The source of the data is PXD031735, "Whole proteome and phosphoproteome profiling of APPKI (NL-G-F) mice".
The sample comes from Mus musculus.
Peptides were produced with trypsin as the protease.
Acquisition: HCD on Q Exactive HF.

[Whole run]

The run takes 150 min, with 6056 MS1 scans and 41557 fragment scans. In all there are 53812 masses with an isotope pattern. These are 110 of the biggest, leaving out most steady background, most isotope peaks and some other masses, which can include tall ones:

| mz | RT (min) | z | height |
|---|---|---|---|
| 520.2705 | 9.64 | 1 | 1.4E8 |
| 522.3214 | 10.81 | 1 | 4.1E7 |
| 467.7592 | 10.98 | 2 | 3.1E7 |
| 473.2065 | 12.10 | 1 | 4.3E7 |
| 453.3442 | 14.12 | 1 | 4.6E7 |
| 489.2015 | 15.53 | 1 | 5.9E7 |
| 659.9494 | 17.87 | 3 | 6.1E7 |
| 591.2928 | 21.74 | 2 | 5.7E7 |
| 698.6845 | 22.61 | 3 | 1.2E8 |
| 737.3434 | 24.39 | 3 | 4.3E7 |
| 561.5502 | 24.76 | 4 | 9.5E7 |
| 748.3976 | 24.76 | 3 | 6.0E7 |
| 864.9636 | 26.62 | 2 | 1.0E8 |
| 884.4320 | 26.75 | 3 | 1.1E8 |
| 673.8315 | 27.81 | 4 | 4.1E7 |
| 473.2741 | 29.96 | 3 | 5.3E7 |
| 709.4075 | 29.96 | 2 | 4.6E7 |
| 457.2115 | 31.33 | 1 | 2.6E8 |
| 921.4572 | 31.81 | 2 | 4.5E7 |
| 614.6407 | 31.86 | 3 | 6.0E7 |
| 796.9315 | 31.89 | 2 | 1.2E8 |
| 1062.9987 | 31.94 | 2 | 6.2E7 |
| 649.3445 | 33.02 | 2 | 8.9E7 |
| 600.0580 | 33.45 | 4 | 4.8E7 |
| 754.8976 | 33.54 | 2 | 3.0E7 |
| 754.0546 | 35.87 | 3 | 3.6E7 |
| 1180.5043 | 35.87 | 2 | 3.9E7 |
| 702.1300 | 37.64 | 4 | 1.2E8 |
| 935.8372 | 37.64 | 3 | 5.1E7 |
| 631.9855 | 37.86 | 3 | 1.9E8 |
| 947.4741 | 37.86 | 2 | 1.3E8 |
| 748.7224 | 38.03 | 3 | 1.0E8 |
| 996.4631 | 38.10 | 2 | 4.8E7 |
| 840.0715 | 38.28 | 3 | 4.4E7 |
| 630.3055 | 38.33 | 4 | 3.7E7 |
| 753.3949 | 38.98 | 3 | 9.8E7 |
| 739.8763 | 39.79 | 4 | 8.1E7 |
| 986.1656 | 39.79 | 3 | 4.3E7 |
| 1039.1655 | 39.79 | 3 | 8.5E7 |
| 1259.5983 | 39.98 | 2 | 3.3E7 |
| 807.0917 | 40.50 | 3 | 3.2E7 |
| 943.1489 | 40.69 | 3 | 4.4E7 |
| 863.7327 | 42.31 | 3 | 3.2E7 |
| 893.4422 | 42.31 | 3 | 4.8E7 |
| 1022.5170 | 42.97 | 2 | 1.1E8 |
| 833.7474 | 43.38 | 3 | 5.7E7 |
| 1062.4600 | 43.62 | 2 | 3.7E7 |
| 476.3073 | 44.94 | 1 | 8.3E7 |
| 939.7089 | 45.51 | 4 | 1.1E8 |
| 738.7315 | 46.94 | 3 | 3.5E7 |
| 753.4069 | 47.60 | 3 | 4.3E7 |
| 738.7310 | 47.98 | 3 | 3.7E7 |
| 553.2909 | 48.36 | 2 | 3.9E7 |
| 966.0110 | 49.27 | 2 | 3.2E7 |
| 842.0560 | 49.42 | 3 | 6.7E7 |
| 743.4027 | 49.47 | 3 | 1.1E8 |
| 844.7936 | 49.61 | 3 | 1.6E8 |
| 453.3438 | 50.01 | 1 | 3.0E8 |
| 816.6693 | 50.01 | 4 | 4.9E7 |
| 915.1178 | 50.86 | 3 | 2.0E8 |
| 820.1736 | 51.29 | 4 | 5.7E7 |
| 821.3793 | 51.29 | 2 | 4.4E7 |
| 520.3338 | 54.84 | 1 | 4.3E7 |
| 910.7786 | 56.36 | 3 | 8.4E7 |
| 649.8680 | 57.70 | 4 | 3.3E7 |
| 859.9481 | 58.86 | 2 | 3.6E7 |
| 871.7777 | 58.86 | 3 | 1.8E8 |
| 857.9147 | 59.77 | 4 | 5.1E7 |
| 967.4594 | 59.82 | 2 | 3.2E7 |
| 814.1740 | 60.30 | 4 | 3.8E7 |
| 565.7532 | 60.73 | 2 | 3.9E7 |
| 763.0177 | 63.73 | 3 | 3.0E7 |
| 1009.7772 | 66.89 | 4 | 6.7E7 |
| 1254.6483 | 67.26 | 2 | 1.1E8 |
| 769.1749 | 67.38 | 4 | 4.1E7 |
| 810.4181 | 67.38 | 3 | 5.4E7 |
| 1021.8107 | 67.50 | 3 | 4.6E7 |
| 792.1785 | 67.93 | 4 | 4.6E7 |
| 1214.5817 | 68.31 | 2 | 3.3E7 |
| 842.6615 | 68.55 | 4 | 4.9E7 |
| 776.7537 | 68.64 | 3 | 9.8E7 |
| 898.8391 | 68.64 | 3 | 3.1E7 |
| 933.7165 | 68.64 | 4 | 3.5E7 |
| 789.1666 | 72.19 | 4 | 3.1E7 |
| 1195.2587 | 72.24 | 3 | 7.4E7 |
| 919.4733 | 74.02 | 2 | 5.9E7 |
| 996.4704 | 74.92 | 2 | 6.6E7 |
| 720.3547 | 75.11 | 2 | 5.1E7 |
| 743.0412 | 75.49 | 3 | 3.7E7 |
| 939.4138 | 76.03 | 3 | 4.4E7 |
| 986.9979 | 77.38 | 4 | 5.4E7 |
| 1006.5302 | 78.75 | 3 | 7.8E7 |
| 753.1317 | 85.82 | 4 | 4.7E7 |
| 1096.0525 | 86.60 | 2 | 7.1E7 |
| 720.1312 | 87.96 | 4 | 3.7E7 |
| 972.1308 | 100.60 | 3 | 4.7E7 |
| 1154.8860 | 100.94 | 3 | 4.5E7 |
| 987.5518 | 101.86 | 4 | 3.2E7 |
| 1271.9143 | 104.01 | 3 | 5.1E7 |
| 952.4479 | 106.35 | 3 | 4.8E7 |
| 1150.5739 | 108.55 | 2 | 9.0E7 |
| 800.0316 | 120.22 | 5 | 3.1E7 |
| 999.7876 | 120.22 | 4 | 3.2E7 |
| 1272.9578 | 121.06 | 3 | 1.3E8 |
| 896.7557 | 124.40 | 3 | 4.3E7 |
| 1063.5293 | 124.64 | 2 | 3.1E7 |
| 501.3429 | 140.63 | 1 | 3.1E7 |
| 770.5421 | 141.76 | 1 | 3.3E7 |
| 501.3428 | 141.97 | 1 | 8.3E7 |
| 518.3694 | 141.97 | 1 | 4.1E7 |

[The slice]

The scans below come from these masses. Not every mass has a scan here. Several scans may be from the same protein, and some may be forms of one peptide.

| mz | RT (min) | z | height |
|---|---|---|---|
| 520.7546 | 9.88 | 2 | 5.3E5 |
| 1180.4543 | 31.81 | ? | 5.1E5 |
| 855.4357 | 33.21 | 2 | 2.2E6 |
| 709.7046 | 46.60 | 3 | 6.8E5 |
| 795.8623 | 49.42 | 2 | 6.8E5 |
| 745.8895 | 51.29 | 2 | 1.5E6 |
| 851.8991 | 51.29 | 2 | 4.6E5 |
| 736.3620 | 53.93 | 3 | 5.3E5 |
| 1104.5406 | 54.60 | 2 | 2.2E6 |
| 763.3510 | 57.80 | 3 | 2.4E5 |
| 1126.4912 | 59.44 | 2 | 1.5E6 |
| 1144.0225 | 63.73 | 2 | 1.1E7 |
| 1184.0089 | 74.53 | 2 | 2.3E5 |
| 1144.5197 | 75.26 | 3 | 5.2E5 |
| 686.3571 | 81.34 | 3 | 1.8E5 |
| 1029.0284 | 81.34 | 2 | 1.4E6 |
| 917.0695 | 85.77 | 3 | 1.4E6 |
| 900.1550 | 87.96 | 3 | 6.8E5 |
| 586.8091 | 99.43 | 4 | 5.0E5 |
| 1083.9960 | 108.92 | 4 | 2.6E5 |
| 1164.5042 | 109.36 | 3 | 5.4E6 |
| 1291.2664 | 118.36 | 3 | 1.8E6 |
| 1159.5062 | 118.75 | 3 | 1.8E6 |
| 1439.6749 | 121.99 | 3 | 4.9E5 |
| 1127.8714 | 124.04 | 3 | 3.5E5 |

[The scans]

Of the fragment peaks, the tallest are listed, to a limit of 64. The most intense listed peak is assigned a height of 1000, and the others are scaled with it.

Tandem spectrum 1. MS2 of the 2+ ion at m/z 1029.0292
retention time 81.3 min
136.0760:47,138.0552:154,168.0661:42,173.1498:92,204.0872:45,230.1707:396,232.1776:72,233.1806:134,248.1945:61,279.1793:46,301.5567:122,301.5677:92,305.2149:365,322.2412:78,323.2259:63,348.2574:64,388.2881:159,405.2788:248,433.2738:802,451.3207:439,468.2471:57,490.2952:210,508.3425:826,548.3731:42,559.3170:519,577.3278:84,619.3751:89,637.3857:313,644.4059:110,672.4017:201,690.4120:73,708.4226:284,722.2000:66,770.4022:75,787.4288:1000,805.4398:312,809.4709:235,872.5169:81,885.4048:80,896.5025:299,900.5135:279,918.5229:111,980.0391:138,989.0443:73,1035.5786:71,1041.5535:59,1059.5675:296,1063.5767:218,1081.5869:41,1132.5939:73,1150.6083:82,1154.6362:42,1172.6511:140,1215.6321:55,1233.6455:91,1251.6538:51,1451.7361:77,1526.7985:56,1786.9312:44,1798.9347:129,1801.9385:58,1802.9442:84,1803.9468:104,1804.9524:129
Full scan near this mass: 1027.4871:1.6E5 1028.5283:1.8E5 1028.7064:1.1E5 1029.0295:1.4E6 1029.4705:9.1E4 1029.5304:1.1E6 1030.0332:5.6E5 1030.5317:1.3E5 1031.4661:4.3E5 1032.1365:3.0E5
Assignment: (tmtpro)-QGS(ph)LDIYSTAEGK(tmtpro) - 99%
Source protein: SHC-transforming protein 3 (Shc3, Q61120)
Fragment matches:
mz,ion
451.3207,y1
508.3425,y2
637.3857,y3
708.4226,y4
809.4709,y5
896.5025,y6
1059.5675,y7
1172.6511,y8
433.2738,b1
490.2952,b2
885.4048,b5
619.3751,y3-H2O
690.4120,y4-H2O
1041.5535,y7-H2O
1154.6362,y8-H2O
1526.7985,y12-H3PO4
559.3170,b3-H3PO4
672.4017,b4-H3PO4
787.4288,b5-H3PO4
900.5135,b6-H3PO4
1063.5767,b7-H3PO4
1150.6083,b8-H3PO4
1251.6538,b9-H3PO4
1451.7361,b11-H3PO4
405.2788,a1
980.0391,p-H3PO4++
136.0760,immonium Y
305.2149,tag ion

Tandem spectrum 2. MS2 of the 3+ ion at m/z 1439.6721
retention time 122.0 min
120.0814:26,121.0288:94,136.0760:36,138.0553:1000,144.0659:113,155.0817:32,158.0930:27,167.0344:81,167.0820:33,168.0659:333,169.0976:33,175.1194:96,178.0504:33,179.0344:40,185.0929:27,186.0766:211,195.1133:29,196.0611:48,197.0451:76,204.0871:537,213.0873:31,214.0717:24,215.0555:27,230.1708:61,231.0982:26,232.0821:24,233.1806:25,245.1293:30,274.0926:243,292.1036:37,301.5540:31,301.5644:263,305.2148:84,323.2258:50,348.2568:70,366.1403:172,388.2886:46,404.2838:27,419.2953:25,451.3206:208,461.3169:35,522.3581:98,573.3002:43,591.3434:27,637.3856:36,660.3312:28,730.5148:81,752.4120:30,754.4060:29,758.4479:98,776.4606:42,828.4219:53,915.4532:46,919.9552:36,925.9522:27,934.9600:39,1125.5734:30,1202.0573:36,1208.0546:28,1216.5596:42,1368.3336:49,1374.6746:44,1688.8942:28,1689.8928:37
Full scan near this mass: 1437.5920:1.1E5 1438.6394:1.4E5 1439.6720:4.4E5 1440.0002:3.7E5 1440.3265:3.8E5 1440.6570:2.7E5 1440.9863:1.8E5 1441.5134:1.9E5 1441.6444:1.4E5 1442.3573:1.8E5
Assignment: (tmtpro)-RLSDS(ph)SFVANLPNGYMPDLQRPESSSS(ph)SPASPATER isolated at M+2 - 10%; (tmtpro)-RLSDSS(ph)FVANLPNGYMPDLQRPESSSS(ph)SPASPATER isolated at M+2 - 10%; (tmtpro)-RLSDS(ph)SFVANLPNGYMPDLQRPESS(ph)SSSPASPATER isolated at M+2 - 10%; (tmtpro)-RLSDS(ph)SFVANLPNGYMPDLQRPES(ph)SSSSPASPATER isolated at M+2 - 5%
Too few site-determining ions to place the modification firmly.
Source protein: Synapsin-3 (Syn3, Q8JZP2), if the peptide is right
Fragment matches for the leading candidate:
mz,ion
175.1194,y1
573.3002,y5
660.3312,y6
828.4219,y8
915.4532,y9
461.3169,b1
776.4606,b4
158.0930,y1-NH3
934.9600,y18-H3PO4++
1216.5596,y23-H3PO4++
758.4479,b4-H2O
120.0814,immonium F
136.0760,immonium Y
305.2148,tag ion

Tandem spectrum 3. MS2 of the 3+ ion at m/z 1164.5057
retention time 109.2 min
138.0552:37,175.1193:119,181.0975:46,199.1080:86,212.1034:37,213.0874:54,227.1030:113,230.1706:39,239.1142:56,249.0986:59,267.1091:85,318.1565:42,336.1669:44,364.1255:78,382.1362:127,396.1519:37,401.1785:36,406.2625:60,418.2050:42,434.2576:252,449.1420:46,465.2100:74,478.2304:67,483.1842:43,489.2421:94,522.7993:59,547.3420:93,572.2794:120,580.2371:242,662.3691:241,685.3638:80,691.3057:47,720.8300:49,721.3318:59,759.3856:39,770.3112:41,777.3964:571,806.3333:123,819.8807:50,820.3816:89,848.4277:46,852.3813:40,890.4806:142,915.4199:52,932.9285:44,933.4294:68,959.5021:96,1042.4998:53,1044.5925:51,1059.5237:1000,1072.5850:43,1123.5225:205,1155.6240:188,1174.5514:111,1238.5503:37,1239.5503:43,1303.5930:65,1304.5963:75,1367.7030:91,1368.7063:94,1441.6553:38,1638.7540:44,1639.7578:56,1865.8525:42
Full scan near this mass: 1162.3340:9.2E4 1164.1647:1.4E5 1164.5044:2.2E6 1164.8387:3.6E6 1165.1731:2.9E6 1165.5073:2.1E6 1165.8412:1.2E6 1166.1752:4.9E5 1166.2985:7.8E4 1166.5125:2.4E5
Assignment: (tmtpro)-ELDDIS(ph)LT(ph)PDPEPTHEDPNYLM(ox)ANER - 40%; (tmtpro)-ELDDIS(ph)LTPDPEPT(ph)HEDPNYLM(ox)ANER - 30%; (tmtpro)-ELDDISLT(ph)PDPEPT(ph)HEDPNYLM(ox)ANER - 15%
Too few site-determining ions to place the modification firmly.
Source protein: Protein RUFY3 (Rufy3, Q9D394)
Fragment matches for the leading candidate:
mz,ion
175.1193,y1
418.2050,y3
489.2421,y4
1123.5225,y9
1238.5503,y10
434.2576,b1
547.3420,b2
662.3691,b3
777.3964,b4
890.4806,b5
401.1785,y3-NH3
572.2794,y5-CH4SO
685.3638,y6-CH4SO
848.4277,y7-CH4SO
1059.5237,y9-CH4SO
1174.5514,y10-CH4SO
1303.5930,y11-CH4SO
1638.7540,y14-CH4SO
759.3856,b4-H2O
959.5021,b6-H3PO4
1072.5850,b7-H3PO4
406.2625,a1
318.1565,internal PTH-H2O
336.1669,internal PTH
364.1255,internal HED-H2O
382.1362,internal HED
465.2100,internal EPTH
483.1842,internal THED
580.2371,internal PTHED
691.3057,internal PEPTHE
1239.5503,y10 13C
1304.5963,y11-CH4SO 13C
1639.7578,y14-CH4SO 13C

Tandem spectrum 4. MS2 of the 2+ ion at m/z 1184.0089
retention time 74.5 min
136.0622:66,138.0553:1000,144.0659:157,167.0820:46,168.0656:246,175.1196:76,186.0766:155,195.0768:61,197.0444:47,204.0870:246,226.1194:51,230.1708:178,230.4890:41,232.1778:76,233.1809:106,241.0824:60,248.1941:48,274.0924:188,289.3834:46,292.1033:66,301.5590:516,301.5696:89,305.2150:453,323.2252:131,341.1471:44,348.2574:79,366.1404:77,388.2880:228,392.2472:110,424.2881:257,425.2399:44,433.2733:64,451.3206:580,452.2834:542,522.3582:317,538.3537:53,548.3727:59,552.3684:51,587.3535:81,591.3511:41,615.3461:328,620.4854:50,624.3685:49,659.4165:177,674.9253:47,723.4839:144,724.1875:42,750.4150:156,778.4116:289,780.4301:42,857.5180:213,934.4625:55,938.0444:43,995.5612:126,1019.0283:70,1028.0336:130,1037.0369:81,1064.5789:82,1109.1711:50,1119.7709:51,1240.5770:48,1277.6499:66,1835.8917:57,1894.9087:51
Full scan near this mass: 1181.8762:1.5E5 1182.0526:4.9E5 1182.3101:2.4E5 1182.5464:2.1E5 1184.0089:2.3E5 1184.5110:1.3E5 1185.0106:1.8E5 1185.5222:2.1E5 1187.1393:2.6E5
Assignment: (tmtpro)-FYYSS(ph)GSS(ph)S(ph)PTHAK(tmtpro) - 15%; (tmtpro)-FYYSS(ph)GS(ph)SS(ph)PTHAK(tmtpro) - 15%; (tmtpro)-FYYS(ph)SGSS(ph)S(ph)PTHAK(tmtpro) - 15%; (tmtpro)-FYYS(ph)SGS(ph)SS(ph)PTHAK(tmtpro) - 15%
Too few site-determining ions to place the modification firmly.
Source protein: Claudin-11 (Cldn11, Q60771), if the peptide is right
Fragment matches for the leading candidate:
mz,ion
451.3206,y1
522.3582,y2
659.4165,y3
857.5180,y5
452.2834,b1
615.3461,b2
778.4116,b3
934.4625,b5-H3PO4
424.2881,a1
587.3535,a2
750.4150,a3
305.2150,tag ion

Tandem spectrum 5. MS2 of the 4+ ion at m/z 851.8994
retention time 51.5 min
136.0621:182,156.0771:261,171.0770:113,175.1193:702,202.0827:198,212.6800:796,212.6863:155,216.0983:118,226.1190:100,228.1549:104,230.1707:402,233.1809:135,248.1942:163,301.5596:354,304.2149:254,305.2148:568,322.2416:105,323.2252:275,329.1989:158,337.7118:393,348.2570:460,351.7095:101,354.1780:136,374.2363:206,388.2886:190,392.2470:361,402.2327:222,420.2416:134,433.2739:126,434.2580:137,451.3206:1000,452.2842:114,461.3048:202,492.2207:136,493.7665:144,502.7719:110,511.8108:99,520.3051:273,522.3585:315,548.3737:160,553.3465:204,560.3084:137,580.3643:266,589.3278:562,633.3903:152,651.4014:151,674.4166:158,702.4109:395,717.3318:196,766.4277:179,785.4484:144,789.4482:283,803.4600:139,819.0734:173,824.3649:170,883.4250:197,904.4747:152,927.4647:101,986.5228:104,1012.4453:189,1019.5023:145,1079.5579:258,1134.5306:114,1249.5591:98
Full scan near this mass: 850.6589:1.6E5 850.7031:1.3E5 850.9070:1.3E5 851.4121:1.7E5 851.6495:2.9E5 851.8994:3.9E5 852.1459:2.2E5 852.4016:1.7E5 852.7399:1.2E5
Assignment: (tmtpro)-SQS(ph)LTNSLSTSDTSHRGT(ph)PSEDEAK(tmtpro) isolated at M+1 - 25%; (tmtpro)-SQS(ph)LTNSLSTS(ph)DTSHRGTPSEDEAK(tmtpro) isolated at M+1 - 15%; (tmtpro)-SQS(ph)LTNSLS(ph)TSDTSHRGTPSEDEAK(tmtpro) isolated at M+1 - 15%; (tmtpro)-SQS(ph)LTNSLSTSDTS(ph)HRGTPSEDEAK(tmtpro) isolated at M+1 - 10%
Too few site-determining ions to place the modification firmly.
Source protein: Synapsin-3 (Syn3, Q8JZP2), if the peptide is right
Fragment matches for the leading candidate:
mz,ion
451.3206,y1
522.3585,y2
651.4014,y3
766.4277,y4
1079.5579,y7
392.2470,b1
520.3051,b2
633.3903,y3-H2O
589.3278,b3-H3PO4
702.4109,b4-H3PO4
803.4600,b5-H3PO4
883.4250,b5-H2O
305.2148,tag ion

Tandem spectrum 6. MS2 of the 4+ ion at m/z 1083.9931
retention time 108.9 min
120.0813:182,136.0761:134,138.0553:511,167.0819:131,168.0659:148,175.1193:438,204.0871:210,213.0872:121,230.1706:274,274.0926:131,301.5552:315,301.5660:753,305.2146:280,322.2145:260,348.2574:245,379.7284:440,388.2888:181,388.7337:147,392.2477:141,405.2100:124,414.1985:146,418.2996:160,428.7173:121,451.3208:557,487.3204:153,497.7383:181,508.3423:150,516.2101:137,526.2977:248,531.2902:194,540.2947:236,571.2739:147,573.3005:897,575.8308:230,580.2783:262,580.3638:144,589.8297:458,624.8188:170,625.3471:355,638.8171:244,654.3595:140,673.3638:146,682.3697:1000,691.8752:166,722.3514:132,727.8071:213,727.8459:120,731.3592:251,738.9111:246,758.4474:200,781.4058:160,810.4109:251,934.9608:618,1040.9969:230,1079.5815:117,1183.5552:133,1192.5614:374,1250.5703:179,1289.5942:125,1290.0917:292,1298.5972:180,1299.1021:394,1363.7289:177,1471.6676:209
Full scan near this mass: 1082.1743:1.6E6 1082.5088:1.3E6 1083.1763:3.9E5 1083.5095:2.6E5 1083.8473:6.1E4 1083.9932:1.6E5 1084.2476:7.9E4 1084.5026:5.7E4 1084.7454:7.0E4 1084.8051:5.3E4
Assignment: (tmtpro)-RLS(ph)DSSFVANLPNGYM(ox)PDLQRPESSSSSPAS(ph)PATER isolated at M+2 - 85%
Source protein: Synapsin-3 (Syn3, Q8JZP2)
Fragment matches:
mz,ion
175.1193,y1
405.2100,y3
573.3005,y5
428.7173,b4++
638.8171,b8++
731.3592,b10++
810.4109,y8-H3PO4
1471.6676,y15-H3PO4
934.9608,y18-H3PO4++
1040.9969,y20-H3PO4++
322.2145,b3-H3PO4++
758.4474,b4-H3PO4
379.7284,b4-H3PO4++
1079.5815,b7-H3PO4
540.2947,b7-H3PO4++
580.2783,b7-H2O++
589.8297,b8-H3PO4++
625.3471,b9-H3PO4++
1363.7289,b10-H3PO4
682.3697,b10-H3PO4++
722.3514,b10-H2O++
738.9111,b11-H3PO4++
213.0872,internal PD
120.0813,immonium F
136.0761,immonium Y
305.2146,tag ion

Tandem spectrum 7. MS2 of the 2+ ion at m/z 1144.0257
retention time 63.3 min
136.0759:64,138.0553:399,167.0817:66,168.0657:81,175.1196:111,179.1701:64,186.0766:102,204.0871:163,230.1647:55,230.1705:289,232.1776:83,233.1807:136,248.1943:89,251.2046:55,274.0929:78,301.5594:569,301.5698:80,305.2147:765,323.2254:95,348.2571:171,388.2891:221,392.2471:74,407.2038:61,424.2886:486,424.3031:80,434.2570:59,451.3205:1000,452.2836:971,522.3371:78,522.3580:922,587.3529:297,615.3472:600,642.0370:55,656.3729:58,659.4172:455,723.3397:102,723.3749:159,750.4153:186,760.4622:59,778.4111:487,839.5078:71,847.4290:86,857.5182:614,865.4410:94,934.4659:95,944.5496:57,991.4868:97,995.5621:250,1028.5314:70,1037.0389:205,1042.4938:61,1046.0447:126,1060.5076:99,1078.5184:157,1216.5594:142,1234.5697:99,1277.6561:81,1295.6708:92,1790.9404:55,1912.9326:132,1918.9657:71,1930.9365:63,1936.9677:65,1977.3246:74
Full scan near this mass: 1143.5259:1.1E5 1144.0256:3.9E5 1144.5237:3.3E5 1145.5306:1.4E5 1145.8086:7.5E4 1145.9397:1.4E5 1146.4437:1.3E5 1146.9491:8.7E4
Assignment: (tmtpro)-FYYSS(ph)GSS(ph)SPTHAK(tmtpro) - 35%; (tmtpro)-FYYSSGS(ph)S(ph)SPTHAK(tmtpro) - 30%; (tmtpro)-FYYSS(ph)GSSS(ph)PTHAK(tmtpro) - 15%; (tmtpro)-FYYSSGS(ph)SS(ph)PTHAK(tmtpro) - 10%
Too few site-determining ions to place the modification firmly.
Source protein: Claudin-11 (Cldn11, Q60771)
Fragment matches for the leading candidate:
mz,ion
451.3205,y1
522.3580,y2
659.4172,y3
760.4622,y4
857.5182,y5
944.5496,y6
452.2836,b1
615.3472,b2
778.4111,b3
865.4410,b4
839.5078,y5-H2O
847.4290,b4-H2O
934.4659,b5-H3PO4
991.4868,b6-H3PO4
1078.5184,b7-H3PO4
424.2886,a1
587.3529,a2
750.4153,a3
407.2038,internal PTHA
136.0759,immonium Y
305.2147,tag ion

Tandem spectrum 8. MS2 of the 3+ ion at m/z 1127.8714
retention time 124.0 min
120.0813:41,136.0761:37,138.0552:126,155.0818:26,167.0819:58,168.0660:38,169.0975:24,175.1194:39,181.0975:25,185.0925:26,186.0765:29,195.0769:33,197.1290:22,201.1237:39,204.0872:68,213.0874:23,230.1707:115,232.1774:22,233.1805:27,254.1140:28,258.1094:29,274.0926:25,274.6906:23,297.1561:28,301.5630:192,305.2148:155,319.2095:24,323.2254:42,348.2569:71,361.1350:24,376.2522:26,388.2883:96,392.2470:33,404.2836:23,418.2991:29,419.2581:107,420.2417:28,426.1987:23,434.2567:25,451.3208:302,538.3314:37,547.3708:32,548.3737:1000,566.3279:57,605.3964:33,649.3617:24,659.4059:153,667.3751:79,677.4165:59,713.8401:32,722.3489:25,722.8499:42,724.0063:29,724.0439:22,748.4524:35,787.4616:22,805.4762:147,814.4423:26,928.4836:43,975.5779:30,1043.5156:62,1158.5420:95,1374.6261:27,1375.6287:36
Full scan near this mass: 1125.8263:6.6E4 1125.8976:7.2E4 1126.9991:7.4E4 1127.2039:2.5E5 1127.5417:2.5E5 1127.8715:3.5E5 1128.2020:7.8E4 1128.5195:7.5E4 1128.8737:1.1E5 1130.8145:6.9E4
Assignment: (tmtpro)-NFTFNDDFS(ph)PSSTSSADLSGLGAEPK(tmtpro) isolated at M+2 - 30%; (tmtpro)-NFTFNDDFSPSSTSSADLS(ph)GLGAEPK(tmtpro) isolated at M+2 - 20%; (tmtpro)-NFTFNDDFSPSSTSS(ph)ADLSGLGAEPK(tmtpro) isolated at M+2 - 10%; (tmtpro)-NFTFNDDFSPS(ph)STSSADLSGLGAEPK(tmtpro) isolated at M+2 - 10%
Too few site-determining ions to place the modification firmly.
Source protein: Neurabin-1 (Ppp1r9a, H3BJD6), if the peptide is right
Fragment matches for the leading candidate:
mz,ion
451.3208,y1
548.3737,y2
274.6906,y2++
677.4165,y3
748.4524,y4
805.4762,y5
975.5779,y7
419.2581,b1
566.3279,b2
667.3751,b3
814.4423,b4
928.4836,b5
1043.5156,b6
1158.5420,b7
659.4059,y3-H2O
787.4616,y5-H2O
649.3617,b3-H2O
1374.6261,b9-H3PO4
538.3314,a2
167.0819,internal PS-H2O
185.0925,internal PS
201.1237,internal LS
258.1094,internal GAE
361.1350,internal SSAD
120.0813,immonium F
305.2148,tag ion
1375.6287,b9-H3PO4 13C

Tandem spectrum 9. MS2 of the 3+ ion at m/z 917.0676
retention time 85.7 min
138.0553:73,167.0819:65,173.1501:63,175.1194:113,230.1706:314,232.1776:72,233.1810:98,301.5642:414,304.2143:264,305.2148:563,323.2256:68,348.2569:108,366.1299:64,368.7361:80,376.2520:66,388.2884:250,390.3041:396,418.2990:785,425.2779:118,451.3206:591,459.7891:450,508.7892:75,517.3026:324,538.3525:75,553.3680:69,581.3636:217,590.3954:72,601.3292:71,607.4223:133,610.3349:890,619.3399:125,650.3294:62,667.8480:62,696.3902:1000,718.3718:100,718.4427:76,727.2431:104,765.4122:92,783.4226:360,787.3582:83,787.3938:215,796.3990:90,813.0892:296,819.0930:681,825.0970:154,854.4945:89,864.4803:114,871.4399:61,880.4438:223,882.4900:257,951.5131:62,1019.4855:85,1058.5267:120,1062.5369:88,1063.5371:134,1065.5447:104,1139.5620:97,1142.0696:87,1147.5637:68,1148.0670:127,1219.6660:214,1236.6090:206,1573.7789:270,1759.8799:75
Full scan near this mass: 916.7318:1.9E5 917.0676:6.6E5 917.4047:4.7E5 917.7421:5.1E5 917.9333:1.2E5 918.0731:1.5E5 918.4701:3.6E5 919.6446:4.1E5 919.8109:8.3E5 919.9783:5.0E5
Assignment: (tmtpro)-LYDSVS(ph)S(ph)TDGEDS(ph)LERK(tmtpro) - 90%; (tmtpro)-LYDSVS(ph)ST(ph)DGEDS(ph)LERK(tmtpro) - 5%
Too few site-determining ions to place the modification firmly.
Source protein: Neurabin-1 (Ppp1r9a, H3BJD6)
Fragment matches for the leading candidate:
mz,ion
451.3206,y1
607.4223,y2
304.2143,y2++
368.7361,y3++
425.2779,y4++
418.2990,b1
581.3636,b2
696.3902,b3
783.4226,b4
882.4900,b5
590.3954,y2-NH3
459.7891,y5-H3PO4++
517.3026,y6-H3PO4++
1219.6660,y8-H3PO4
610.3349,y8-H3PO4++
667.8480,y9-H3PO4++
718.3718,y10-H3PO4++
765.4122,b4-H2O
864.4803,b5-H2O
951.5131,b6-H3PO4
390.3041,a1
553.3680,a2
854.4945,a5
366.1299,internal YDS
305.2148,tag ion

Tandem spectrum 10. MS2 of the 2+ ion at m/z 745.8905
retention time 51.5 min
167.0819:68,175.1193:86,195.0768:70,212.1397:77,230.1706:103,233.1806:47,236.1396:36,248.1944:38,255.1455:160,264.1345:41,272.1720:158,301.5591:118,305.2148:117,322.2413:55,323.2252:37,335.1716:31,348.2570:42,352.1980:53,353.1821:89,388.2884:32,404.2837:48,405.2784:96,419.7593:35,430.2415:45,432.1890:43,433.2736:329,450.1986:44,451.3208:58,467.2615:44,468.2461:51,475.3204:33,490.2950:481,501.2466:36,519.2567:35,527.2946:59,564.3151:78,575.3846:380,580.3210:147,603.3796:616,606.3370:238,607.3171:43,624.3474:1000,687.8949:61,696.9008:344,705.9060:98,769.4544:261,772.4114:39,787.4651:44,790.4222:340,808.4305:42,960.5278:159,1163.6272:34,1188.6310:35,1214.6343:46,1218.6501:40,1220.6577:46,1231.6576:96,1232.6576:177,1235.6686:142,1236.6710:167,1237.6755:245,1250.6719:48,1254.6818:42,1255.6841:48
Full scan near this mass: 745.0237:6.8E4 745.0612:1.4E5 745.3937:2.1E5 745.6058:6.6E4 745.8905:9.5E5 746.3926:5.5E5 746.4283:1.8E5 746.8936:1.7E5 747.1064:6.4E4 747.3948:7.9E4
Assignment: (tmtpro)-QGLPS(ph)PPGTPR - 99%
Source protein: Palmitoyltransferase ZDHHC8 (Zdhhc8, Q5Y5T5)
Fragment matches:
mz,ion
175.1193,y1
272.1720,y2
430.2415,y4
527.2946,y5
624.3474,y6
501.2466,y9++
433.2736,b1
490.2950,b2
603.3796,b3
255.1455,y2-NH3
606.3370,y6-H2O
607.3171,y6-NH3
790.4222,y8-H3PO4
960.5278,y10-H3PO4
769.4544,b5-H3PO4
405.2784,a1
575.3846,a3
696.9008,p-H3PO4++
353.1821,internal PPGT
305.2148,tag ion

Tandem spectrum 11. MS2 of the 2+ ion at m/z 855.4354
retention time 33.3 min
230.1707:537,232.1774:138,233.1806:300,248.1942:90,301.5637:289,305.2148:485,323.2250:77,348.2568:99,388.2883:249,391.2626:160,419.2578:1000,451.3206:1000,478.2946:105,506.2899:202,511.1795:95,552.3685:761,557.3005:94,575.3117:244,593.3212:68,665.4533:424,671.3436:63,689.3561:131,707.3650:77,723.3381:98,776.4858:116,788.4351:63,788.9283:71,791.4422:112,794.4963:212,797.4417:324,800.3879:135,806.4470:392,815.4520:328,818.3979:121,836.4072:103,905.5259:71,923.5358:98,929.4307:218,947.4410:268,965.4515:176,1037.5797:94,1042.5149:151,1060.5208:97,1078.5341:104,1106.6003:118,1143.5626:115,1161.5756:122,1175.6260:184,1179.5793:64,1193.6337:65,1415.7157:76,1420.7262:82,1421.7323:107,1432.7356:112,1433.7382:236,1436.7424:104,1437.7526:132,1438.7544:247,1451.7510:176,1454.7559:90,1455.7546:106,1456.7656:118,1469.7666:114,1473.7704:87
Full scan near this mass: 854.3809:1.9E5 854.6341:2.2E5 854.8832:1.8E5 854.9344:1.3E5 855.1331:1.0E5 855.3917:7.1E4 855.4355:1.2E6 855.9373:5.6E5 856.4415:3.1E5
Assignment: (tmtpro)-NSS(ph)NEELTK(tmtpro) - 99%
Source protein: F-BAR domain only protein 2 (Fcho2, Q3UQN2)
Fragment matches:
mz,ion
451.3206,y1
552.3685,y2
665.4533,y3
794.4963,y4
923.5358,y5
1037.5797,y6
419.2578,b1
506.2899,b2
776.4858,y4-H2O
905.5259,y5-H2O
1106.6003,y7-H3PO4
1193.6337,y8-H3PO4
575.3117,b3-H3PO4
689.3561,b4-H3PO4
818.3979,b5-H3PO4
947.4410,b6-H3PO4
1060.5208,b7-H3PO4
1161.5756,b8-H3PO4
391.2626,a1
478.2946,a2
806.4470,p-H3PO4++
305.2148,tag ion

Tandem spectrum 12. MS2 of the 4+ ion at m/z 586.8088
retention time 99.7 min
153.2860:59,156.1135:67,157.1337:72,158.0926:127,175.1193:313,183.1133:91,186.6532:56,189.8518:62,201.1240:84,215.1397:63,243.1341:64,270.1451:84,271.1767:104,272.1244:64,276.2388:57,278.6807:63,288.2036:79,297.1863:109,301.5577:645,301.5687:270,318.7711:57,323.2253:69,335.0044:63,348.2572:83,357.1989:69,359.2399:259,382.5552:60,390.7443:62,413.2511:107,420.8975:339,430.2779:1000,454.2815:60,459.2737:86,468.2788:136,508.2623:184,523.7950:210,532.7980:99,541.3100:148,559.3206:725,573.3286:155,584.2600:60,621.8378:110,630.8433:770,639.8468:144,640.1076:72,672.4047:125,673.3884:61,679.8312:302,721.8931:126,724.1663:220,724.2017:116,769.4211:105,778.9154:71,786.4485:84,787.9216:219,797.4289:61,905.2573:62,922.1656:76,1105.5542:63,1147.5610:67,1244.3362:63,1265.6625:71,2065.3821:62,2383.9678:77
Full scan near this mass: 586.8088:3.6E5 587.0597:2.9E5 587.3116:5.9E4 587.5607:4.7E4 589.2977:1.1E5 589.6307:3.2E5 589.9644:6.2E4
Assignment: (tmtpro)-HRS(ph)IHEVDISNLEAALR - 99%
Source protein: Pleckstrin homology domain-containing family A member 6 (Plekha6, Q7TQG1)
Fragment matches:
mz,ion
175.1193,y1
288.2036,y2
359.2399,y3
430.2779,y4
559.3206,y5
672.4047,y6
786.4485,y7
508.2623,b5++
679.8312,b8++
158.0926,y1-NH3
271.1767,y2-NH3
413.2511,y4-NH3
541.3100,y5-H2O
769.4211,y7-NH3
390.7443,b4-H3PO4++
459.2737,b5-H3PO4++
523.7950,b6-H3PO4++
573.3286,b7-H3PO4++
630.8433,b8-H3PO4++
787.9216,b11-H3PO4++
183.1133,internal IS-H2O
201.1240,internal IS
215.1397,internal LE-CO
243.1341,internal LE
272.1244,internal EAA

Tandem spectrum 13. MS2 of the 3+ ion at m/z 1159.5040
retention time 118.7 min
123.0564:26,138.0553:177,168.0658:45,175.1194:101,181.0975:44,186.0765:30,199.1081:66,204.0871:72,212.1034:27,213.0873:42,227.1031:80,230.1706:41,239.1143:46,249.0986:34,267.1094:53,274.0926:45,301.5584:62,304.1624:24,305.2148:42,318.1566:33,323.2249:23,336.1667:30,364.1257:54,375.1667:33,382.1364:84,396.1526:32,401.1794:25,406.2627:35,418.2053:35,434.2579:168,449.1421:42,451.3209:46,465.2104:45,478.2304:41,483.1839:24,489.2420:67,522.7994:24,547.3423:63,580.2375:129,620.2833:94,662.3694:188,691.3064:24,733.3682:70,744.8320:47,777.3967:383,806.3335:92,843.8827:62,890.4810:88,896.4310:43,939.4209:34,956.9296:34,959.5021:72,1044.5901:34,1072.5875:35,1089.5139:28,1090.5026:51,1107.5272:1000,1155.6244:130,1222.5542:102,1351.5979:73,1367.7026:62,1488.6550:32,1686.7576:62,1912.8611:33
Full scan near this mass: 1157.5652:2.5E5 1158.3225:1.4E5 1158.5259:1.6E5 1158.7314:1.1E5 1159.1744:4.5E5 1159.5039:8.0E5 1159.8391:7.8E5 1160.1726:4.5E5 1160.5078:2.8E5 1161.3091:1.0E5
Assignment: (tmtpro)-ELDDIS(ph)LT(ph)PDPEPTHEDPNYLMANER isolated at M+1 - 99%
Source protein: Protein RUFY3 (Rufy3, Q9D394)
Fragment matches:
mz,ion
175.1194,y1
304.1624,y2
418.2053,y3
489.2420,y4
620.2833,y5
733.3682,y6
896.4310,y7
1107.5272,y9
1222.5542,y10
1488.6550,y12
744.8320,y12++
1686.7576,y14
843.8827,y14++
1912.8611,y16
956.9296,y16++
434.2579,b1
547.3423,b2
662.3694,b3
777.3967,b4
890.4810,b5
401.1794,y3-NH3
1089.5139,y9-H2O
1090.5026,y9-NH3
959.5021,b6-H3PO4
1072.5875,b7-H3PO4
406.2627,a1
181.0975,internal PT-H2O
199.1081,internal PT
212.1034,internal PN
213.0873,internal PD
227.1031,internal PE
239.1143,internal TH
249.0986,internal HE-H2O
267.1094,internal HE
318.1566,internal PTH-H2O
336.1667,internal PTH
364.1257,internal HED-H2O
375.1667,internal PNY
382.1364,internal HED
465.2104,internal EPTH
483.1839,internal THED
580.2375,internal PTHED
691.3064,internal PEPTHE
305.2148,tag ion

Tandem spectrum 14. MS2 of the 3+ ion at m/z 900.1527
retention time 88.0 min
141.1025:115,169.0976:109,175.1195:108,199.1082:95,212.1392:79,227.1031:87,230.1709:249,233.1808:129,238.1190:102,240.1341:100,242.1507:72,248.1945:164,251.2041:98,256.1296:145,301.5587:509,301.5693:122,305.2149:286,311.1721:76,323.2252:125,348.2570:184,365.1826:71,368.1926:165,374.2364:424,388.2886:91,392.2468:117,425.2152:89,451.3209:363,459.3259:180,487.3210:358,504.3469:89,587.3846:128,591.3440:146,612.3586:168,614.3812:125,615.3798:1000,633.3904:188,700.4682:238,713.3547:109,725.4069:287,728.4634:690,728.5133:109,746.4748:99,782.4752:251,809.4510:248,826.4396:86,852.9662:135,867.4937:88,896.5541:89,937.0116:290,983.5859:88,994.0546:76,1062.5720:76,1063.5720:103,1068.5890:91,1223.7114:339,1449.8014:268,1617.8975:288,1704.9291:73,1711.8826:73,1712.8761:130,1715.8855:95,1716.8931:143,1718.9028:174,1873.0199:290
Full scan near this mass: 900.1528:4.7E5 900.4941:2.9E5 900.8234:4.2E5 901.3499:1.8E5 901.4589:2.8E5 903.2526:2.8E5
Assignment: (tmtpro)-S(ph)LQLPASPAPEPSTRPAYK(tmtpro) - 99%
Source protein: Pleckstrin homology domain-containing family A member 6 (Plekha6, Q7TQG1)
Fragment matches:
mz,ion
451.3209,y1
614.3812,y2
782.4752,y4
1223.7114,y8
612.3586,y8++
1449.8014,y10
725.4069,y10++
1617.8975,y12
809.4510,y12++
1704.9291,y13
852.9662,y13++
1873.0199,y15
937.0116,y15++
713.3547,b3
826.4396,b4
487.3210,b2-H3PO4
615.3798,b3-H3PO4
728.4634,b4-H3PO4
896.5541,b6-H3PO4
983.5859,b7-H3PO4
994.0546,b17-H3PO4++
867.4937,p-H3PO4+++
141.1025,internal PA-CO
169.0976,internal PA
199.1082,internal PE-CO
227.1031,internal PE
238.1190,internal PAS-H2O
242.1507,internal LQ
256.1296,internal PAS
305.2149,tag ion

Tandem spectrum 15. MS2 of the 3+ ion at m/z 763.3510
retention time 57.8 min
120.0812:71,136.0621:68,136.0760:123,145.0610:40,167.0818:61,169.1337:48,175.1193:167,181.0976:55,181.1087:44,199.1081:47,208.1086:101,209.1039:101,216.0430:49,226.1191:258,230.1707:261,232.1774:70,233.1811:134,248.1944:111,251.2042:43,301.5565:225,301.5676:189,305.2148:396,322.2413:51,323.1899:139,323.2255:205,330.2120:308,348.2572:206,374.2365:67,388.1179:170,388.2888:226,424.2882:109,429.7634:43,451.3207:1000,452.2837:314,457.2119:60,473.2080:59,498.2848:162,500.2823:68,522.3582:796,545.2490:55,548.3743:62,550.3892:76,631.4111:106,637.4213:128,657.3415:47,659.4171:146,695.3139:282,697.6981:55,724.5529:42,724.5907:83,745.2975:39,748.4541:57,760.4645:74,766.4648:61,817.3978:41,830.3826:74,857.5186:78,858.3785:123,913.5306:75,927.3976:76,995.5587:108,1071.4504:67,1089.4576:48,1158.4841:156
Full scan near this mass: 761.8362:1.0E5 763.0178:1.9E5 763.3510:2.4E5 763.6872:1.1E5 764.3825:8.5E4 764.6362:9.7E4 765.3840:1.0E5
Assignment: (tmtpro)-FY(ph)YSSGSSS(ph)PTHAK(tmtpro) isolated at M+1 - 55%; (tmtpro)-FY(ph)YSSGS(ph)SSPTHAK(tmtpro) isolated at M+1 - 15%; (tmtpro)-FY(ph)YSSGSS(ph)SPTHAK(tmtpro) isolated at M+1 - 15%; (tmtpro)-FY(ph)YSS(ph)GSSSPTHAK(tmtpro) isolated at M+1 - 5%
Too few site-determining ions to place the modification firmly.
Source protein: Claudin-11 (Cldn11, Q60771)
Fragment matches for the leading candidate:
mz,ion
451.3207,y1
522.3582,y2
659.4171,y3
330.2120,y3++
760.4645,y4
857.5186,y5
452.2837,b1
695.3139,b2
858.3785,b3
1089.4576,b6
927.3976,b4-H2O
1071.4504,b6-H2O
1158.4841,b7-H2O
424.2882,a1
830.3826,a3
145.0610,internal SG
181.0976,internal PT-H2O
181.1087,internal HA-CO
199.1081,internal PT
209.1039,internal HA
120.0812,immonium F
136.0760,immonium Y
216.0430,immonium Y(ph)
305.2148,tag ion

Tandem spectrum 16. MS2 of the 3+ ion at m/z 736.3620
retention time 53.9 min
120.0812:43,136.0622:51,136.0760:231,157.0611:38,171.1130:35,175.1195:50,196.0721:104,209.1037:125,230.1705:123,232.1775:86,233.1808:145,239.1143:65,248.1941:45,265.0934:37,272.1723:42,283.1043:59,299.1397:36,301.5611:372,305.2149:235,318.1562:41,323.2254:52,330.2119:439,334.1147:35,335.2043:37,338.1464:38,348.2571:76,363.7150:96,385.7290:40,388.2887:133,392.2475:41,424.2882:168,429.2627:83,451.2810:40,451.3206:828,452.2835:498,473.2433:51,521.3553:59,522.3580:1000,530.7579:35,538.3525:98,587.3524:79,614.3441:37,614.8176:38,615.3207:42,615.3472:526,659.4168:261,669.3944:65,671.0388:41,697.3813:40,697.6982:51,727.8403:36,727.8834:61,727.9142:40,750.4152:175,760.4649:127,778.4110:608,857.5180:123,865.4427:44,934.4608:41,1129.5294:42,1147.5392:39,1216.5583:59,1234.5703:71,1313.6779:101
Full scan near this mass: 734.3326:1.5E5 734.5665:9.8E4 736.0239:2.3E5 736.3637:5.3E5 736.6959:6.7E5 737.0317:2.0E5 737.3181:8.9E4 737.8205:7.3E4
Assignment: (tmtpro)-FYYSSGSSS(ph)PTHAK(tmtpro) - 35%; (tmtpro)-FYYSS(ph)GSSSPTHAK(tmtpro) - 30%; (tmtpro)-FYYSSGS(ph)SSPTHAK(tmtpro) - 25%; (tmtpro)-FYYSSGSS(ph)SPTHAK(tmtpro) - 15%
Too few site-determining ions to place the modification firmly.
Source protein: Claudin-11 (Cldn11, Q60771)
Fragment matches for the leading candidate:
mz,ion
451.3206,y1
522.3580,y2
659.4168,y3
330.2119,y3++
760.4649,y4
857.5180,y5
429.2627,y5++
452.2835,b1
615.3472,b2
778.4110,b3
865.4427,b4
934.4608,b5-H2O
424.2882,a1
587.3524,a2
750.4152,a3
209.1037,internal HA
239.1143,internal TH
120.0812,immonium F
136.0760,immonium Y
305.2149,tag ion

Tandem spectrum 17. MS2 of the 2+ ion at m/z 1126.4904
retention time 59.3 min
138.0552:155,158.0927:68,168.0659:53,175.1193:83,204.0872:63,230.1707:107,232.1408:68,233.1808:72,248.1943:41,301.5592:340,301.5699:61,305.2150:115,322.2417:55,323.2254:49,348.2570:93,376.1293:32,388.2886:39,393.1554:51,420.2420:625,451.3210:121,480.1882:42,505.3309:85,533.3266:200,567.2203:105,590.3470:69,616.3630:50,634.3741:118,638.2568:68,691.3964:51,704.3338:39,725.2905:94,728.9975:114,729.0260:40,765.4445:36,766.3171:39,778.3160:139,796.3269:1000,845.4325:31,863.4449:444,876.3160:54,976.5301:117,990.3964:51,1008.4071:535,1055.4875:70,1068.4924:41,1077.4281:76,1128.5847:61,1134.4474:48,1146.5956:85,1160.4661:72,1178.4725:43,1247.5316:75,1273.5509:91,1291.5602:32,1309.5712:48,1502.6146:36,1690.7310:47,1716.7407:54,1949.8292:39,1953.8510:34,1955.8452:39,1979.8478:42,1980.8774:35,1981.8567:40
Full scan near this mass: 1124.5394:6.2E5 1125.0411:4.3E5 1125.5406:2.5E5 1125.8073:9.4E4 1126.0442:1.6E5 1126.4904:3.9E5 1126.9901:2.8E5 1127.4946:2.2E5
Assignment: [+304.2071]-DLTGGDLTS[+79.9663]PDASASSC[+58.0055]GR - 90%
Source protein: Neurabin-1 (Ppp1r9a, H3BJD6)
Fragment matches:
mz,ion
175.1193,y1
232.1408,y2
393.1554,y3
480.1882,y4
567.2203,y5
638.2568,y6
725.2905,y7
796.3269,y8
1008.4071,y10
420.2420,b1
533.3266,b2
634.3741,b3
691.3964,b4
863.4449,b6
976.5301,b7
158.0927,y1-NH3
376.1293,y3-NH3
778.3160,y8-H2O
990.3964,y10-H2O
1077.4281,y11-H3PO4
1178.4725,y12-H3PO4
1291.5602,y13-H3PO4
616.3630,b3-H2O
845.4325,b6-H2O
1146.5956,b9-H3PO4
505.3309,a2
305.2150,tag ion

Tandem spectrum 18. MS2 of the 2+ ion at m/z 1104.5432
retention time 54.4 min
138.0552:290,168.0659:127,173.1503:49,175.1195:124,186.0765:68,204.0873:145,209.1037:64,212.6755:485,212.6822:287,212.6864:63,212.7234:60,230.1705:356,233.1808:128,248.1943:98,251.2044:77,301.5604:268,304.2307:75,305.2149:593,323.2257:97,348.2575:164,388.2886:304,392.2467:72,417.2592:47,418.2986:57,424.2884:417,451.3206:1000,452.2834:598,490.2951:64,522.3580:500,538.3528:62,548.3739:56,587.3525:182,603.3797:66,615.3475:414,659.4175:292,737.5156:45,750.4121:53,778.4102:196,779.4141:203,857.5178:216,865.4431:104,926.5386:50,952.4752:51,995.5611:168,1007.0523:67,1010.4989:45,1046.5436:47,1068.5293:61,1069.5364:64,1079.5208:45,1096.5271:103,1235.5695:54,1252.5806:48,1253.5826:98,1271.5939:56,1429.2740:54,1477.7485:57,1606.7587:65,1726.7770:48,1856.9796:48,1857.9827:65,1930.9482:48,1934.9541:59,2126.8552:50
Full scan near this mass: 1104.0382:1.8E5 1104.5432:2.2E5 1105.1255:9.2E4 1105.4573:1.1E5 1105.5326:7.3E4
Assignment: (tmtpro)-FYYSSGSSS(ph)PTHAK(tmtpro) isolated at M+1 - 90%; (tmtpro)-FYYSSGSS(ph)SPTHAK(tmtpro) isolated at M+1 - 5%
Too few site-determining ions to place the modification firmly.
Source protein: Claudin-11 (Cldn11, Q60771)
Fragment matches for the leading candidate:
mz,ion
451.3206,y1
522.3580,y2
659.4175,y3
857.5178,y5
452.2834,b1
615.3475,b2
778.4102,b3
865.4431,b4
952.4752,b5
1096.5271,b7
926.5386,y6-H3PO4
1252.5806,b9-H3PO4
424.2884,a1
587.3525,a2
750.4121,a3
1068.5293,a7
209.1037,internal HA
305.2149,tag ion
779.4141,b3 13C
1069.5364,a7 13C
1253.5826,b9-H3PO4 13C

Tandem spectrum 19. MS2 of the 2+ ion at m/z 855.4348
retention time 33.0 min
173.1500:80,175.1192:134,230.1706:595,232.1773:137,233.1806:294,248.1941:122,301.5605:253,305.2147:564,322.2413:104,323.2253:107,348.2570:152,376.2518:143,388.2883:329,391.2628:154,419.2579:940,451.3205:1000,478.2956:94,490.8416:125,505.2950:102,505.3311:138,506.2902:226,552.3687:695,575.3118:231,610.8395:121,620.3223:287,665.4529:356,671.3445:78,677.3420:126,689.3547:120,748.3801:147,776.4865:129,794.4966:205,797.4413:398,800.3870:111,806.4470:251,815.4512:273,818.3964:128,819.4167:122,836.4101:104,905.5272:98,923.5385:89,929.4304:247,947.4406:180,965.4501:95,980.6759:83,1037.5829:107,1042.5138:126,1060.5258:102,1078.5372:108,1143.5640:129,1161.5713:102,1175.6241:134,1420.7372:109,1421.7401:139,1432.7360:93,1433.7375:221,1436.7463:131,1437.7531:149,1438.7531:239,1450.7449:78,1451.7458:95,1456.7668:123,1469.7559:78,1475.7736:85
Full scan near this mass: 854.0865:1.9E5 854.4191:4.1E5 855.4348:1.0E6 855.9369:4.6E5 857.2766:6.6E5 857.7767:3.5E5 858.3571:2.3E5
The same precursor as scan 11 and at about the same time. The peaks in common include scan 11's b1, b2, y1, y2, y3, y4, y5 and y6.
Assignment: (tmtpro)-NSS(ph)NEELTK(tmtpro) - 98%
Source protein: F-BAR domain only protein 2 (Fcho2, Q3UQN2)
Fragment matches:
mz,ion
451.3205,y1
552.3687,y2
665.4529,y3
794.4966,y4
923.5385,y5
1037.5829,y6
419.2579,b1
506.2902,b2
776.4865,y4-H2O
905.5272,y5-H2O
575.3118,b3-H3PO4
689.3547,b4-H3PO4
818.3964,b5-H3PO4
947.4406,b6-H3PO4
1060.5258,b7-H3PO4
1161.5713,b8-H3PO4
391.2628,a1
478.2956,a2
806.4470,p-H3PO4++
305.2147,tag ion

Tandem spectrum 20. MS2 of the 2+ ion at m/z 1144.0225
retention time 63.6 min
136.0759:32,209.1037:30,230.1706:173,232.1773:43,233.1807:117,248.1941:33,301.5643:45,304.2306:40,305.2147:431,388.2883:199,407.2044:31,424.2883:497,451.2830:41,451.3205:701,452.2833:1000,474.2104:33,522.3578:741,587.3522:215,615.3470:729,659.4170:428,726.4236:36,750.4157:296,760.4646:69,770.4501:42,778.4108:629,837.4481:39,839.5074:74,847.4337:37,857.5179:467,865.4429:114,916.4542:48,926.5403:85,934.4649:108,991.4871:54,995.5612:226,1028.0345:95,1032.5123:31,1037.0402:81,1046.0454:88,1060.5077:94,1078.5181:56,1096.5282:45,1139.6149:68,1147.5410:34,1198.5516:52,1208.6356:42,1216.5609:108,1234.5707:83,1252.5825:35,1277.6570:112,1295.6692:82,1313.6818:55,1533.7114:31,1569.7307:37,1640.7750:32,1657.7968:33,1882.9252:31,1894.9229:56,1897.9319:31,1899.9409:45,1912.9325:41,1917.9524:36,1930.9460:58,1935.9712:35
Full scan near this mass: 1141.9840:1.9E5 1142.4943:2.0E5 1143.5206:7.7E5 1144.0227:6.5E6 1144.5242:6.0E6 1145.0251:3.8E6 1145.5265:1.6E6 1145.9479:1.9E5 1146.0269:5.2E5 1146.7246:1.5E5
Assignment: (tmtpro)-FYYSSGSS(ph)S(ph)PTHAK(tmtpro) - 75%; (tmtpro)-FYYSS(ph)GSSS(ph)PTHAK(tmtpro) - 15%; (tmtpro)-FYYSSGS(ph)SS(ph)PTHAK(tmtpro) - 5%
Too few site-determining ions to place the modification firmly.
Source protein: Claudin-11 (Cldn11, Q60771)
Fragment matches for the leading candidate:
mz,ion
451.3205,y1
522.3578,y2
659.4170,y3
760.4646,y4
857.5179,y5
452.2833,b1
615.3470,b2
778.4108,b3
865.4429,b4
1096.5282,b7
839.5074,y5-H2O
926.5403,y6-H3PO4
847.4337,b4-H2O
934.4649,b5-H2O
991.4871,b6-H2O
1078.5181,b7-H2O
424.2883,a1
587.3522,a2
750.4157,a3
837.4481,a4
209.1037,internal HA
407.2044,internal PTHA
136.0759,immonium Y
305.2147,tag ion

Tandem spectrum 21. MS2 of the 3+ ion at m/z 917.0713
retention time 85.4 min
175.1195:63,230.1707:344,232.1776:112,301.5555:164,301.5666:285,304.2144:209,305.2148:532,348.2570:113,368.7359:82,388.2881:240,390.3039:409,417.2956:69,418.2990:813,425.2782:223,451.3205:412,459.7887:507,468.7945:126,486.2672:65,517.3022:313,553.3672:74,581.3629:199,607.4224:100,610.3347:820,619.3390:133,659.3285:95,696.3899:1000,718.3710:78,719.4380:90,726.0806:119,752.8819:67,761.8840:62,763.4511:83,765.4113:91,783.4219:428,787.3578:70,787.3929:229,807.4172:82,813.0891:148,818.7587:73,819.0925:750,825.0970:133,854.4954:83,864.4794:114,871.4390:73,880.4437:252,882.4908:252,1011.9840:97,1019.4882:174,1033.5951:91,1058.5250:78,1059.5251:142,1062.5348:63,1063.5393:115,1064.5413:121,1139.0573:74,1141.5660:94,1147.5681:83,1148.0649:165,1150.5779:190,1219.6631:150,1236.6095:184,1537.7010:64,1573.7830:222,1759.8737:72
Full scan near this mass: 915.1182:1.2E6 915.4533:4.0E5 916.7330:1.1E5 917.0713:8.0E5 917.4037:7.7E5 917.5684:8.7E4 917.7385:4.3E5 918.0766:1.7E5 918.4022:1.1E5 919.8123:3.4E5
The same precursor as scan 9 and at about the same time. The peaks in common include that scan's b3, b4, b5, y1, y2, y2++, y3++ and y4++.
Assignment: (tmtpro)-LYDSVS(ph)S(ph)TDGEDS(ph)LERK(tmtpro) - 90%
Source protein: Neurabin-1 (Ppp1r9a, H3BJD6)
Fragment matches:
mz,ion
451.3205,y1
607.4224,y2
304.2144,y2++
368.7359,y3++
425.2782,y4++
659.3285,y8++
418.2990,b1
581.3629,b2
696.3899,b3
783.4219,b4
882.4908,b5
719.4380,y3-NH3
459.7887,y5-H3PO4++
1033.5951,y6-H3PO4
517.3022,y6-H3PO4++
1219.6631,y8-H3PO4
610.3347,y8-H3PO4++
718.3710,y10-H3PO4++
765.4113,b4-H2O
864.4794,b5-H2O
390.3039,a1
553.3672,a2
854.4954,a5
305.2148,tag ion

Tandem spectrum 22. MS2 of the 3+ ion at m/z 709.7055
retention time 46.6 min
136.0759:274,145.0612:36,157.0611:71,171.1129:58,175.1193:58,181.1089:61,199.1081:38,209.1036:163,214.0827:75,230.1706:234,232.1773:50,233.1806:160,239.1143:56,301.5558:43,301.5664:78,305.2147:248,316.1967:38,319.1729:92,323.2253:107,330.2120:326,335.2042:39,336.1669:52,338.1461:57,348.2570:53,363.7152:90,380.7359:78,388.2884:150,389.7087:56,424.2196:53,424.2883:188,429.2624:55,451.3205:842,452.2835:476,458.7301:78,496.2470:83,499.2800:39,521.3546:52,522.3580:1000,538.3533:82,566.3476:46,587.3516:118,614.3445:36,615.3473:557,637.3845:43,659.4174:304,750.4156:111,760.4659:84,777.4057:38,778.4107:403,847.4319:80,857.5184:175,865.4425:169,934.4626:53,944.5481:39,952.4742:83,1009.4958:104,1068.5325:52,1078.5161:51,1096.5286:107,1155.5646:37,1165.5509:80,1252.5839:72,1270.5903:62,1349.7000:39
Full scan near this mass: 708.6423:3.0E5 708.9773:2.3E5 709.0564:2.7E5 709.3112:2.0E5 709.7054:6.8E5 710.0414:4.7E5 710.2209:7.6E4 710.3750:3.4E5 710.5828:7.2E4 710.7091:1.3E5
Assignment: (tmtpro)-FYYSSGSSSPTHAK(tmtpro) - 99%
Source protein: Claudin-11 (Cldn11, Q60771)
Fragment matches:
mz,ion
451.3205,y1
522.3580,y2
659.4174,y3
330.2120,y3++
760.4659,y4
380.7359,y4++
857.5184,y5
429.2624,y5++
944.5481,y6
1349.7000,y11
452.2835,b1
615.3473,b2
778.4107,b3
865.4425,b4
952.4742,b5
1009.4958,b6
1096.5286,b7
1270.5903,b9
847.4319,b4-H2O
934.4626,b5-H2O
1078.5161,b7-H2O
1165.5509,b8-H2O
1252.5839,b9-H2O
424.2883,a1
587.3516,a2
750.4156,a3
1068.5325,a7
145.0612,internal SG
171.1129,internal PT-CO
181.1089,internal HA-CO
199.1081,internal PT
209.1036,internal HA
239.1143,internal TH
336.1669,internal PTH
136.0759,immonium Y
305.2147,tag ion

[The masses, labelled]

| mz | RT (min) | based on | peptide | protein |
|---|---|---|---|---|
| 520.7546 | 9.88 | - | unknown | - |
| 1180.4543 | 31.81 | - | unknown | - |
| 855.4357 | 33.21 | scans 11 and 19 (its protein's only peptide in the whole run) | (tmtpro)-NSS(ph)NEELTK(tmtpro) | Fcho2 (rests on one peptide) |
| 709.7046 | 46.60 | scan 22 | (tmtpro)-FYYSSGSSSPTHAK(tmtpro) | Cldn11 |
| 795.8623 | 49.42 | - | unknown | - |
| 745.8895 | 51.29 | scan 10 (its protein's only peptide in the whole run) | (tmtpro)-QGLPS(ph)PPGTPR | Zdhhc8 (rests on one peptide) |
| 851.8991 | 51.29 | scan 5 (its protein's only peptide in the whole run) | (tmtpro)-SQS(ph)LTNSLSTSDTSHRGT(ph)PSEDEAK(tmtpro) isolated at M+1 (only a guess) | Syn3, if the peptide is right (rests on one peptide) |
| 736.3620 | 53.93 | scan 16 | (tmtpro)-FYYSSGSSS(ph)PTHAK(tmtpro) (site uncertain) | Cldn11 |
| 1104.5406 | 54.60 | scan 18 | (tmtpro)-FYYSSGSSS(ph)PTHAK(tmtpro) isolated at M+1 (site uncertain) | Cldn11 |
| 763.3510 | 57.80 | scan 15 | (tmtpro)-FY(ph)YSSGSSS(ph)PTHAK(tmtpro) isolated at M+1 (site uncertain) | Cldn11 |
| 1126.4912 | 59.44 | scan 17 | [+304.2071]-DLTGGDLTS[+79.9663]PDASASSC[+58.0055]GR | Ppp1r9a |
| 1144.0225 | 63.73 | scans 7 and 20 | (tmtpro)-FYYSSGSS(ph)S(ph)PTHAK(tmtpro) (site uncertain) | Cldn11 |
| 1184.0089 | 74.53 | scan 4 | (tmtpro)-FYYSS(ph)GSS(ph)S(ph)PTHAK(tmtpro) (only a guess) | Cldn11, if the peptide is right |
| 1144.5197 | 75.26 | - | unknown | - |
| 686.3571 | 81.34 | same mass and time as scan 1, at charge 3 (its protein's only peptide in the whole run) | (tmtpro)-QGS(ph)LDIYSTAEGK(tmtpro) | Shc3 (rests on one peptide) |
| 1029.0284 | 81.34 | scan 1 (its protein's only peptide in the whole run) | (tmtpro)-QGS(ph)LDIYSTAEGK(tmtpro) | Shc3 (rests on one peptide) |
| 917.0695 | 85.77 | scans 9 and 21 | (tmtpro)-LYDSVS(ph)S(ph)TDGEDS(ph)LERK(tmtpro) | Ppp1r9a |
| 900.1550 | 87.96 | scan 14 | (tmtpro)-S(ph)LQLPASPAPEPSTRPAYK(tmtpro) | Plekha6 |
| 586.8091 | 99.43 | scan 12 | (tmtpro)-HRS(ph)IHEVDISNLEAALR | Plekha6 |
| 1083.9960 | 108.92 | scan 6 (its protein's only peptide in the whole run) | (tmtpro)-RLS(ph)DSSFVANLPNGYM(ox)PDLQRPESSSSSPAS(ph)PATER isolated at M+2 | Syn3 (rests on one peptide) |
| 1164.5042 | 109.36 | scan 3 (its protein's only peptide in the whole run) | (tmtpro)-ELDDIS(ph)LT(ph)PDPEPTHEDPNYLM(ox)ANER (site uncertain) | Rufy3 (rests on one peptide) |
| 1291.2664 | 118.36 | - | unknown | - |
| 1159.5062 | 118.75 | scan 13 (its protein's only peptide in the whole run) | (tmtpro)-ELDDIS(ph)LT(ph)PDPEPTHEDPNYLMANER isolated at M+1 | Rufy3 (rests on one peptide) |
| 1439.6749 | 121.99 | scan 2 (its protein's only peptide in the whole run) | (tmtpro)-RLSDS(ph)SFVANLPNGYMPDLQRPESSSS(ph)SPASPATER isolated at M+2 (only a guess) | Syn3, if the peptide is right (rests on one peptide) |
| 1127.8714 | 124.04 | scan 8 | (tmtpro)-NFTFNDDFS(ph)PSSTSSADLSGLGAEPK(tmtpro) isolated at M+2 (only a guess) | Ppp1r9a, if the peptide is right |

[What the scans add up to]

- Scans 9, 17 and 21: 2 peptides of Neurabin-1 (Ppp1r9a, H3BJD6). These scans cover residues 364-382 and 904-920 of its 1292 residues. Scan 8 may belong here too.
- Scans 12 and 14: 2 peptides of Pleckstrin homology domain-containing family A member 6 (Plekha6, Q7TQG1). These scans cover residues 967-985 and 990-1006 of its 1173 residues.